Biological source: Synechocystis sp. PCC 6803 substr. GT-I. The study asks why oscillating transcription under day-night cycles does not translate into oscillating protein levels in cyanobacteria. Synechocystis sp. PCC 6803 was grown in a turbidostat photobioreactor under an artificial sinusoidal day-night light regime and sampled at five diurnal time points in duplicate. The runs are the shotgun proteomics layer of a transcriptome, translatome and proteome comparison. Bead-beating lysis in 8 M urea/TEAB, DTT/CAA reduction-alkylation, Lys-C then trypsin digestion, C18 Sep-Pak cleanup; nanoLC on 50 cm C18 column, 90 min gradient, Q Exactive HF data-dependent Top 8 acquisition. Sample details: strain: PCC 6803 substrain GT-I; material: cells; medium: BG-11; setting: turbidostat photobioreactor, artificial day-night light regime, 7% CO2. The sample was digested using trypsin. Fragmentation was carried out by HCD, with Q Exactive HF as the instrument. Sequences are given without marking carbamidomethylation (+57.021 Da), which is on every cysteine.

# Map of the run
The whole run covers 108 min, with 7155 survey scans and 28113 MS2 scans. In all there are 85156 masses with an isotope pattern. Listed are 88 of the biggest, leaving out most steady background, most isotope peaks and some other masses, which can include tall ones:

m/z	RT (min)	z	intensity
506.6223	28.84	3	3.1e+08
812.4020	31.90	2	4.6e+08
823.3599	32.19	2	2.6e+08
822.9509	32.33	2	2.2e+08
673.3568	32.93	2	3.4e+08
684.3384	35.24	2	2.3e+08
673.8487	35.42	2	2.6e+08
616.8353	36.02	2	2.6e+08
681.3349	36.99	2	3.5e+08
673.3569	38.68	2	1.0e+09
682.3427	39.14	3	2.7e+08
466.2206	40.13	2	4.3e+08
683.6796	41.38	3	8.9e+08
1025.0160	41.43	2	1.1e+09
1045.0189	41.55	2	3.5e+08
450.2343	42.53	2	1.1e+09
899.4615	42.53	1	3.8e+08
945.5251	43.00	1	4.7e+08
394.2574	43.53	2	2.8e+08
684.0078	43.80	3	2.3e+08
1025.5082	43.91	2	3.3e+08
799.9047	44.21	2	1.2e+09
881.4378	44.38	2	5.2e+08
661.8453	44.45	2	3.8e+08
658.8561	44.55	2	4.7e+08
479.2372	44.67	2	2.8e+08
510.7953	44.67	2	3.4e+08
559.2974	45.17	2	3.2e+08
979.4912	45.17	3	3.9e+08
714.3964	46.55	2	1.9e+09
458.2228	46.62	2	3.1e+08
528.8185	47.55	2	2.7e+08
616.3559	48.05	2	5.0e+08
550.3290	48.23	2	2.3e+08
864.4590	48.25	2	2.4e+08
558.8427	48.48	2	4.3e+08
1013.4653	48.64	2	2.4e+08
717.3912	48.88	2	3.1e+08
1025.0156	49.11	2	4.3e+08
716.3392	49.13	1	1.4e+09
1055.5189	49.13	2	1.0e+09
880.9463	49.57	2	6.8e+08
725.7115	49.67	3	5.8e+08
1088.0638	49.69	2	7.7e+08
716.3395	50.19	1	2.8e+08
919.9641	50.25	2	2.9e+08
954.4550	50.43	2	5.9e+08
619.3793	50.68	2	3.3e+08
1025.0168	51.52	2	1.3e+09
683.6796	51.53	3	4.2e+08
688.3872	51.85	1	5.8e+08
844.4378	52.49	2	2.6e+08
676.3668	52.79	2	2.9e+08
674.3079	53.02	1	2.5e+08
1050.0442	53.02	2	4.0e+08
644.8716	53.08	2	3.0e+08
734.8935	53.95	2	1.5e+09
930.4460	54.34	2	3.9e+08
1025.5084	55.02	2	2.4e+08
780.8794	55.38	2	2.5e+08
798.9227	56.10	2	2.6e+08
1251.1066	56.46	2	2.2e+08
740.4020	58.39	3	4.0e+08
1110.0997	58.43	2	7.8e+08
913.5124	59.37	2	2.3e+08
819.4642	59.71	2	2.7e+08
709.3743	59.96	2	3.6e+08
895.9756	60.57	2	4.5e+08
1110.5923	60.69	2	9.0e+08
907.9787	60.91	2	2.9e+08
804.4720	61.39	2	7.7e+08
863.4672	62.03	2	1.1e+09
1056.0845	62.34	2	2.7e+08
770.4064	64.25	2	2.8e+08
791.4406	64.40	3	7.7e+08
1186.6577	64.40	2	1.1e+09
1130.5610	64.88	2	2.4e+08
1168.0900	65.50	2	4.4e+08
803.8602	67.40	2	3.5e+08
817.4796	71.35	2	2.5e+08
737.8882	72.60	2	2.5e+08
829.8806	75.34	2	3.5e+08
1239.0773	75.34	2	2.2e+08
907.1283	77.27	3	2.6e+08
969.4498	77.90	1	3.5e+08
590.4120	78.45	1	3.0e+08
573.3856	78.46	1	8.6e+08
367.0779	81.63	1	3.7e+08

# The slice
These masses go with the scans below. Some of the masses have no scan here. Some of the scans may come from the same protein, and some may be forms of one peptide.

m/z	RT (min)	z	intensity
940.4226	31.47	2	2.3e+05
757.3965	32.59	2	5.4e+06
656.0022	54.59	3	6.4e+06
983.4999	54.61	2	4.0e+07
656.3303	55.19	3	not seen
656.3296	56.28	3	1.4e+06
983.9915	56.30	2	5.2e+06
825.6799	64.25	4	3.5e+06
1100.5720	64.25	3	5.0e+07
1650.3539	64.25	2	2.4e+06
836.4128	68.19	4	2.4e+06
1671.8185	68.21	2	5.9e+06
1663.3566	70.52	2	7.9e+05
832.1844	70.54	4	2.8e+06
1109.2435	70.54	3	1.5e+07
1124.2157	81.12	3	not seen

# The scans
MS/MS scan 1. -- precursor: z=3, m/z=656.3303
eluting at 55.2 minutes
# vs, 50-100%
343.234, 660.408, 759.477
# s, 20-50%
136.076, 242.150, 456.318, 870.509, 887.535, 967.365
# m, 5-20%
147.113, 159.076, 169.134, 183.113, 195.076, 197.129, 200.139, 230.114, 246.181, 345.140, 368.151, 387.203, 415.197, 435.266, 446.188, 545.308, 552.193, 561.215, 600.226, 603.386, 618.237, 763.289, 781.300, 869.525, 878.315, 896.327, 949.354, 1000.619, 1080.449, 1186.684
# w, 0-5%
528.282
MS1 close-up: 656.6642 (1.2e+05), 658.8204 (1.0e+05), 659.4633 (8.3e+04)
Ion assignments: 147.113 y1 +K, 246.181 y2 +V, 343.234 y3 +P, 456.318 y4 +L, 603.386 y5 +F, 660.408 y6 +G, 759.477 y7 +V, 887.535 y8 +Q, 1000.619 y9 +I, 1186.684 y11 +N[Deamidated]A, 230.114 b2 +TQ, 345.140 b3 +D, 446.188 b4 +T, 561.215 b5 +D, 618.237 b6 +G, 781.300 b7 +Y, 896.327 b8 +N[Deamidated], 967.365 b9 +A, 1080.449 b10 +I, 870.509 y8-NH3, 600.226 b6-H2O, 763.289 b7-H2O, 878.315 b8-H2O, 949.354 b9-H2O, 169.134 internal PV-CO, 197.129 internal PV, 242.150 internal IQ, 136.076 imm(Y)
Matches:
1. TQDTDGYN[Deamidated]AIQVGFLPVK | 99%

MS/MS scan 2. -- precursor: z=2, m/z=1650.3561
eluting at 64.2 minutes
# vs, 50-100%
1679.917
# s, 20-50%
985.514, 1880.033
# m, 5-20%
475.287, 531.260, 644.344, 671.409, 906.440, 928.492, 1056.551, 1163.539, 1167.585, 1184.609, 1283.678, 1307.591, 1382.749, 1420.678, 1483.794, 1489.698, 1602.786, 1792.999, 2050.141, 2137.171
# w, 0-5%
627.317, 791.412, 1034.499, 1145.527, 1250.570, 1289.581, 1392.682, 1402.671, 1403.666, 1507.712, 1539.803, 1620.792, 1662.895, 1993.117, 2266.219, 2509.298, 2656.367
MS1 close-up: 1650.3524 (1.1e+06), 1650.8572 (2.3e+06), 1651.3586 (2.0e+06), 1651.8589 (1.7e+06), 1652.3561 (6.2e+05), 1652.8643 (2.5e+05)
Ion assignments: 475.287 y4, 671.409 y6 +PV, 928.492 y8 +PC, 985.514 y9 +G, 1056.551 y10 +A, 1184.609 y11 +Q, 1283.678 y12 +V, 1382.749 y13 +V, 1483.794 y14 +T, 1679.917 y16 +PV, 1792.999 y17 +I, 1880.033 y18 +S, 1993.117 y19 +I, 2050.141 y20 +G, 2137.171 y21 +S, 2266.219 y22 +E, 2509.298 y24 +DQ, 2656.367 y25 +F, 531.260 b5, 644.344 b6 +I, 791.412 b7 +F, 906.440 b8 +D, 1034.499 b9 +Q, 1163.539 b10 +E, 1250.570 b11 +S, 1307.591 b12 +G, 1420.678 b13 +I, 1507.712 b14 +S, 1620.792 b15 +I, 1167.585 y11-NH3, 1662.895 y16-NH3, 627.317 b6-NH3, 1145.527 b10-H2O, 1289.581 b12-H2O, 1402.671 b13-H2O, 1489.698 b14-H2O, 1602.786 b15-H2O, 1392.682 a13, 1403.666 b13-H2O isotope
Matches:
1. LGMTQIFDQESGISIPVTVVQAGPCPVTQVK | 99%

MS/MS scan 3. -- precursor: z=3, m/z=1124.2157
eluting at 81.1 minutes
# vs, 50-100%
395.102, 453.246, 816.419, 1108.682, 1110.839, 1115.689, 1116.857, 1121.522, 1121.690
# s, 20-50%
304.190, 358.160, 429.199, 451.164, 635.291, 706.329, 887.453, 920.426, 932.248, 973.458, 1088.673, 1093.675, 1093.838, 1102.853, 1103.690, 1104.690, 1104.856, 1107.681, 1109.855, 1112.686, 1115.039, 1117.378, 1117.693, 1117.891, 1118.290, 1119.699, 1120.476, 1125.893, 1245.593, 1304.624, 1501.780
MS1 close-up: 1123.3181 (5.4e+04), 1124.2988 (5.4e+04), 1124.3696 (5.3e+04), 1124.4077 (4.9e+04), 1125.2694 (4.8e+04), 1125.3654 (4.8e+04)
Ion assignments: 635.291 y6, 706.329 y7 +A, 920.426 y9 +DV, 1304.624 y13, 1245.593 y25²⁺, 358.160 b3 +[Formyl]-LTD, 429.199 b4 +A
Matches:
1. [Formyl]-LTDAPNLQPGDAVTADIFQAGDLVDVAGQSMGR | 20%
2. LT[Formyl]DAPNLQPGDAVTADIFQAGDLVDVAGQSMGR | 15%
3. other | 65%

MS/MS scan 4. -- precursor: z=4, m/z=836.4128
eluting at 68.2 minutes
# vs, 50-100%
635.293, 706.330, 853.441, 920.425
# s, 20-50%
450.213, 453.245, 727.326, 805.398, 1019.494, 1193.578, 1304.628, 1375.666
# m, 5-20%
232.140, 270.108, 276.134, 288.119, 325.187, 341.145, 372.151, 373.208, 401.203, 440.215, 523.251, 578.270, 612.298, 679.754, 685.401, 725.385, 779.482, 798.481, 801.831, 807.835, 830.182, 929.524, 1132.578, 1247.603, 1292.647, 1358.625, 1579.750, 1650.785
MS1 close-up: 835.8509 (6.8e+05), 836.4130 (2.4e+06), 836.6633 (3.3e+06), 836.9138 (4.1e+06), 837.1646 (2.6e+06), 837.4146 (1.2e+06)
Ion assignments: 232.140 y2 +GR, 450.213 y4 +SM, 578.270 y5 +Q, 635.293 y6 +G, 706.330 y7 +A, 805.398 y8 +V, 920.425 y9 +D, 1019.494 y10 +V, 1132.578 y11 +L, 1247.603 y12 +D, 1304.628 y13 +G, 1375.666 y14 +A, 1650.785 y16 +FQ, 401.203 b4, 612.298 b6 +PN, 725.385 b7 +L, 853.441 b8 +Q, 1193.578 b12, 1292.647 b13 +V, 1579.750 b16 +TAD, 1358.625 y14-NH3, 373.208 a4, 270.108 internal PGD, 276.134 internal FQ, 288.119 internal TDA, 325.187 internal PNL, 341.145 internal PGDA, 372.151 internal QAGD, 440.215 internal PGDAV, 453.245 internal PNLQ
Matches:
1. LTDAPNLQPGDAVTADIFQAGDLVDVAGQSMGR | 99%

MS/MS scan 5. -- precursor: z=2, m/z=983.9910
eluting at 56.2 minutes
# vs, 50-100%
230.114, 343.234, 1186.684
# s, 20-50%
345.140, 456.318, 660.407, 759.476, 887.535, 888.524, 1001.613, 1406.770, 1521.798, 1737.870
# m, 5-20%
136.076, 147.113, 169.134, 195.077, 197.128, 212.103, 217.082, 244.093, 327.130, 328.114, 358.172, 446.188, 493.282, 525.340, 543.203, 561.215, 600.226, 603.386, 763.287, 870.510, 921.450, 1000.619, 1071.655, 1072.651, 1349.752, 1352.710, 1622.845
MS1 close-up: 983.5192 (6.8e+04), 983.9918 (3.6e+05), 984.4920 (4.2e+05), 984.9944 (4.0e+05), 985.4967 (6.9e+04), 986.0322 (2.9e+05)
The same neutral mass as scan 1, at another charge. The peaks in common include scan 1's y3, y4, y5, y6, y7, y8, y9 and y11.
Ion assignments: 147.113 y1 +K, 343.234 y3 +PV, 456.318 y4 +L, 603.386 y5 +F, 660.407 y6 +G, 759.476 y7 +V, 887.535 y8 +Q, 1000.619 y9 +I, 1071.655 y10 +A, 1186.684 y11 +N[Deamidated], 1349.752 y12 +Y, 1406.770 y13 +G, 1521.798 y14 +D, 1622.845 y15 +T, 1737.870 y16 +D, 230.114 b2 +TQ, 345.140 b3 +D, 446.188 b4 +T, 561.215 b5 +D, 870.510 y8-NH3, 212.103 b2-H2O, 327.130 b3-H2O, 328.114 b3-NH3, 543.203 b5-H2O, 600.226 b6-H2O, 763.287 b7-H2O, 169.134 internal PV-CO, 197.128 internal PV, 217.082 internal DT, 244.093 internal QD, 136.076 imm(Y), 1072.651 y10 isotope
Matches:
1. TQDTDGYN[Deamidated]AIQVGFLPVK | 98%

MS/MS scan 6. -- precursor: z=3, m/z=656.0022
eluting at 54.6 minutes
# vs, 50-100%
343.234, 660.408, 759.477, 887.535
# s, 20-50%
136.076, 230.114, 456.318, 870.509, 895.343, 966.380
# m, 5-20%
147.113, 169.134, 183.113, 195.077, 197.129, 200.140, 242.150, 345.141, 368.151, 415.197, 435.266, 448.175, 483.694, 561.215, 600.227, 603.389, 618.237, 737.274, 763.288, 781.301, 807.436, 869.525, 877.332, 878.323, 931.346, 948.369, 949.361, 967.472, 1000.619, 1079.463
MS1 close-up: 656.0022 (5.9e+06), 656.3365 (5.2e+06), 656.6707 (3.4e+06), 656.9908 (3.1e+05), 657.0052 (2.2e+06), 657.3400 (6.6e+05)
Relative to scan 5, the neutral mass is about 0.98 Da lighter. Shared peaks include that scan's y1, y3, y4, y5, y6, y7, y8 and y9.
Ion assignments: 147.113 y1 +K, 343.234 y3 +PV, 456.318 y4 +L, 603.389 y5 +F, 660.408 y6 +G, 759.477 y7 +V, 887.535 y8 +Q, 1000.619 y9 +I, 230.114 b2 +TQ, 345.141 b3 +D, 561.215 b5 +TD, 618.237 b6 +G, 781.301 b7 +Y, 895.343 b8 +N, 966.380 b9 +A, 1079.463 b10 +I, 870.509 y8-NH3, 600.227 b6-H2O, 763.288 b7-H2O, 877.332 b8-H2O, 878.323 b8-NH3, 948.369 b9-H2O, 949.361 b9-NH3, 169.134 internal PV-CO, 197.129 internal PV, 242.150 internal IQ, 136.076 imm(Y)
Matches:
1. TQDTDGYNAIQVGFLPVK | 99%

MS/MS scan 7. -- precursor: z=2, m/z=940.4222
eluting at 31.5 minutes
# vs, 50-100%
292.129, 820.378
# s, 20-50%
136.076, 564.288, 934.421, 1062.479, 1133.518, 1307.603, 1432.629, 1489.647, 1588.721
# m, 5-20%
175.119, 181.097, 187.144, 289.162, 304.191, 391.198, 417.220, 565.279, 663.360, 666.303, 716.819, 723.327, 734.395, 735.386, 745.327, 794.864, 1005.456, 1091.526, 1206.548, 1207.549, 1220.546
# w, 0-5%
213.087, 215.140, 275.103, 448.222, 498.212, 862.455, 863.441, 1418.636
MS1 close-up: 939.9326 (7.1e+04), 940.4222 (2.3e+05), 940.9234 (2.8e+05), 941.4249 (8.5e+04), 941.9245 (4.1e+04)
Ion assignments: 175.119 y1 +R, 498.212 y3 +CY, 666.303 y5 +PA, 723.327 y6 +G, 820.378 y7 +P, 934.421 y8 +N, 1005.456 y9 +A, 1062.479 y10 +G, 1133.518 y11 +A, 1220.546 y12 +S, 1432.629 y14 +PD, 716.819 y14²⁺, 1489.647 y15 +G, 745.327 y15²⁺, 1588.721 y16 +V, 794.864 y16²⁺, 292.129 b2 +YQ, 391.198 b3 +V, 448.222 b4 +G, 275.103 b2-NH3, 213.087 internal PD, 136.076 imm(Y)
Matches:
1. YQVGPDSAGANPGPACYR | 99%

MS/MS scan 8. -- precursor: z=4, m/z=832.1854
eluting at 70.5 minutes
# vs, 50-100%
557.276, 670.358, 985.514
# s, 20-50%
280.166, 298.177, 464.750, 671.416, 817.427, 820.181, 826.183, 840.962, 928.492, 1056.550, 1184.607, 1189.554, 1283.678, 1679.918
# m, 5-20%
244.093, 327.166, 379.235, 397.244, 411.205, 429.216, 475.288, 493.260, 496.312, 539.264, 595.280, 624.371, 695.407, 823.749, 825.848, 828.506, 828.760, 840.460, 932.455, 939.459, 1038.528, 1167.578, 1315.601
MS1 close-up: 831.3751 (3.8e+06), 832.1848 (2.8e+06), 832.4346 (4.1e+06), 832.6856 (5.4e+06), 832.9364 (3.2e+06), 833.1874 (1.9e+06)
Ion assignments: 475.288 y4, 928.492 y8, 464.750 y8²⁺, 985.514 y9 +G, 493.260 y9²⁺, 1056.550 y10 +A, 1184.607 y11 +Q, 1283.678 y12 +V, 1679.918 y16, 840.460 y16²⁺, 429.216 b4, 557.276 b5 +Q, 670.358 b6 +I, 817.427 b7 +F, 932.455 b8 +D, 1189.554 b10 +QE, 1167.578 y11-NH3, 411.205 b4-H2O, 539.264 b5-H2O, 1315.601 b12-H2O, 244.093 internal DQ, 280.166 internal SIP-H2O, 298.177 internal SIP, 397.244 internal SIPV, 496.312 internal PVTVV, 624.371 internal PVTVVQ, 840.962 y16²⁺ isotope
Matches:
1. [Delta:H(2)C(2)]-LGMTQIFDQESGISIPVTVVQAGPCPVTQVK | 40%
2. other | 60%

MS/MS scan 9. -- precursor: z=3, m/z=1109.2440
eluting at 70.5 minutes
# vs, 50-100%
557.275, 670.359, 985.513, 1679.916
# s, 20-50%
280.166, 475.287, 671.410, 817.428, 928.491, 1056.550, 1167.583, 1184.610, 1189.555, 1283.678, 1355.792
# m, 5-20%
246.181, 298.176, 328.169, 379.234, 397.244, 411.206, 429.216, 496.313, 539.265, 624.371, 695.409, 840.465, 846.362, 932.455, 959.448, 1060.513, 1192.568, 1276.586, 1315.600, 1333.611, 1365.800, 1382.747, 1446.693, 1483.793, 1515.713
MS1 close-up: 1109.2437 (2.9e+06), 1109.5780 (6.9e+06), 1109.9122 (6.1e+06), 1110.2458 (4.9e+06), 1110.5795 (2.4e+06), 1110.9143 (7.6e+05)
Compared with scan 2, the neutral mass is about 26.01 Da heavier. The peaks in common include scan 2's y8, y9, y10, y11, y12, y13, y14 and y16. Moved by the same mass: scan 2's b5 to 557.275, b6 to 670.359, b7 to 817.428, b8 to 932.455, b9 to 1060.513.
Ion assignments: 246.181 y2 +VK, 475.287 y4 +TQ, 671.410 y6 +PV, 928.491 y8 +PC, 985.513 y9 +G, 1056.550 y10 +A, 1184.610 y11 +Q, 1283.678 y12 +V, 1382.747 y13 +V, 1483.793 y14 +T, 1679.916 y16 +PV, 840.465 y16²⁺, 328.169 b3 +[Delta:H(2)C(2)]-LGM, 429.216 b4 +T, 557.275 b5 +Q, 670.359 b6 +I, 817.428 b7 +F, 932.455 b8 +D, 1060.513 b9 +Q, 1189.555 b10 +E, 1276.586 b11 +S, 1333.611 b12 +G, 1446.693 b13 +I, 1167.583 y11-NH3, 411.206 b4-H2O, 539.265 b5-H2O, 1315.600 b12-H2O, 1515.713 b14-H2O, 280.166 internal SIP-H2O, 298.176 internal SIP, 397.244 internal SIPV, 496.313 internal PVTVV, 624.371 internal PVTVVQ
Matches:
1. [Delta:H(2)C(2)]-LGMTQIFDQESGISIPVTVVQAGPCPVTQVK | 90%

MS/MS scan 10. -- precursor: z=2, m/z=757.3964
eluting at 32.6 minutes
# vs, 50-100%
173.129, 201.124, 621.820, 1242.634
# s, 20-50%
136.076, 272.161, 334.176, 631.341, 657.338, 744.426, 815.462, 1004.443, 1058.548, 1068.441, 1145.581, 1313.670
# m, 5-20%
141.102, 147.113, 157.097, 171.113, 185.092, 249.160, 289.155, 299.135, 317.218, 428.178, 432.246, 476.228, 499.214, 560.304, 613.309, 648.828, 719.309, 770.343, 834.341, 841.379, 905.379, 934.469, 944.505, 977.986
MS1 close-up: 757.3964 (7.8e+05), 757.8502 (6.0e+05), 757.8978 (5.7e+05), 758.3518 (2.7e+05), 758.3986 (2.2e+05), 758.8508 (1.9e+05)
Ion assignments: 147.113 y1 +K, 317.218 y3 +GL, 432.246 y4 +D, 560.304 y5 +Q, 631.341 y6 +A, 744.426 y7 +L, 815.462 y8 +A, 944.505 y9 +E, 1058.548 y10 +N, 1145.581 y11 +S, 1242.634 y12 +P, 621.820 y12²⁺, 1313.670 y13 +A, 657.338 y13²⁺, 201.124 b2 +TV, 272.161 b3 +A, 613.309 y12-NH3²⁺, 648.828 y13-NH3²⁺, 173.129 a2, 157.097 internal PS-CO, 171.113 internal VA, 185.092 internal PS, 299.135 internal PSN, 428.178 internal PSNE, 499.214 internal PSNEA
Matches:
1. TVAPSNEALAQDGLK | 99%

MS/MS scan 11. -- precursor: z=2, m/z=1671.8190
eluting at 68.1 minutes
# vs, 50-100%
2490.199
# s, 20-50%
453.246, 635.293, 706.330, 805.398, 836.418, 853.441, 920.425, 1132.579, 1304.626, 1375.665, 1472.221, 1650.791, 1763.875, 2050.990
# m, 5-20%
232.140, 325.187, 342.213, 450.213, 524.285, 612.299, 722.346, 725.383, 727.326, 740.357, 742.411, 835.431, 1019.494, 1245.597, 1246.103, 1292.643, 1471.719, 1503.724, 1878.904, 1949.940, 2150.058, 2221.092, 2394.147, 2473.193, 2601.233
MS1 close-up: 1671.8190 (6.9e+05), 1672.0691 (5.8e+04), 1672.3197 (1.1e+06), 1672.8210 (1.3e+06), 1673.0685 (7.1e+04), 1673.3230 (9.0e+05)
Same neutral mass as scan 4, in a different charge state and at about the same time. The peaks in common include that scan's y7, y8, y9, y10, y11, y13, y14 and y16.
Ion assignments: 232.140 y2 +GR, 450.213 y4 +SM, 635.293 y6 +GQ, 706.330 y7 +A, 805.398 y8 +V, 920.425 y9 +D, 1019.494 y10 +V, 1132.579 y11 +L, 1304.626 y13 +GD, 1375.665 y14 +A, 1503.724 y15 +Q, 1650.791 y16 +F, 1763.875 y17 +I, 1878.904 y18 +D, 1949.940 y19 +A, 2050.990 y20 +T, 2150.058 y21 +V, 2221.092 y22 +A, 2490.199 y25 +PGD, 1245.597 y25²⁺, 1471.719 y29²⁺, 612.299 b6, 725.383 b7 +L, 853.441 b8 +Q, 1292.643 b13, 2601.233 y26-NH3, 835.431 b8-H2O, 836.418 b8-NH3, 325.187 internal PNL, 453.246 internal PNLQ, 1246.103 y25²⁺ isotope, 1472.221 y29²⁺ isotope
Matches:
1. LTDAPNLQPGDAVTADIFQAGDLVDVAGQSMGR | 99%

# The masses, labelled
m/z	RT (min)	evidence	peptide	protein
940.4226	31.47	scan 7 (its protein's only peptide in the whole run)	YQVGPDSAGANPGPACYR	Slr0697 protein (Q55959) (rests on one peptide)
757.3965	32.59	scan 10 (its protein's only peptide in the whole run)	TVAPSNEALAQDGLK	sll1304 (rests on one peptide)
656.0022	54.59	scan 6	TQDTDGYNAIQVGFLPVK	rplC
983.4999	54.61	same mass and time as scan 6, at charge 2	TQDTDGYNAIQVGFLPVK	rplC
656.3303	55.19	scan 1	TQDTDGYN[Deamidated]AIQVGFLPVK	rplC
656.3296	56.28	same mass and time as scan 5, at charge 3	TQDTDGYN[Deamidated]AIQVGFLPVK	rplC
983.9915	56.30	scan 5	TQDTDGYN[Deamidated]AIQVGFLPVK	rplC
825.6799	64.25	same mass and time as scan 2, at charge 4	LGMTQIFDQESGISIPVTVVQAGPCPVTQVK	rplC
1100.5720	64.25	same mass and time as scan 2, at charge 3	LGMTQIFDQESGISIPVTVVQAGPCPVTQVK	rplC
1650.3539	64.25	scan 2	LGMTQIFDQESGISIPVTVVQAGPCPVTQVK	rplC
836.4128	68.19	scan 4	LTDAPNLQPGDAVTADIFQAGDLVDVAGQSMGR	rplC
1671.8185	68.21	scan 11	LTDAPNLQPGDAVTADIFQAGDLVDVAGQSMGR	rplC
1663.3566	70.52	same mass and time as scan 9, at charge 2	[Delta:H(2)C(2)]-LGMTQIFDQESGISIPVTVVQAGPCPVTQVK	rplC
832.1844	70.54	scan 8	[Delta:H(2)C(2)]-LGMTQIFDQESGISIPVTVVQAGPCPVTQVK (only a guess)	rplC, if the peptide is right
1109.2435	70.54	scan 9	[Delta:H(2)C(2)]-LGMTQIFDQESGISIPVTVVQAGPCPVTQVK	rplC
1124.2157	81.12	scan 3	[Formyl]-LTDAPNLQPGDAVTADIFQAGDLVDVAGQSMGR (only a guess)	rplC, if the peptide is right

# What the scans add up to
- Scans 1, 2, 4, 5, 6, 9 and 11: 3 peptides of Large ribosomal subunit protein uL3 (rplC, P73320). These scans cover residues 10-58 and 86-118 of its 213 residues. Scans 3 and 8 may belong here too.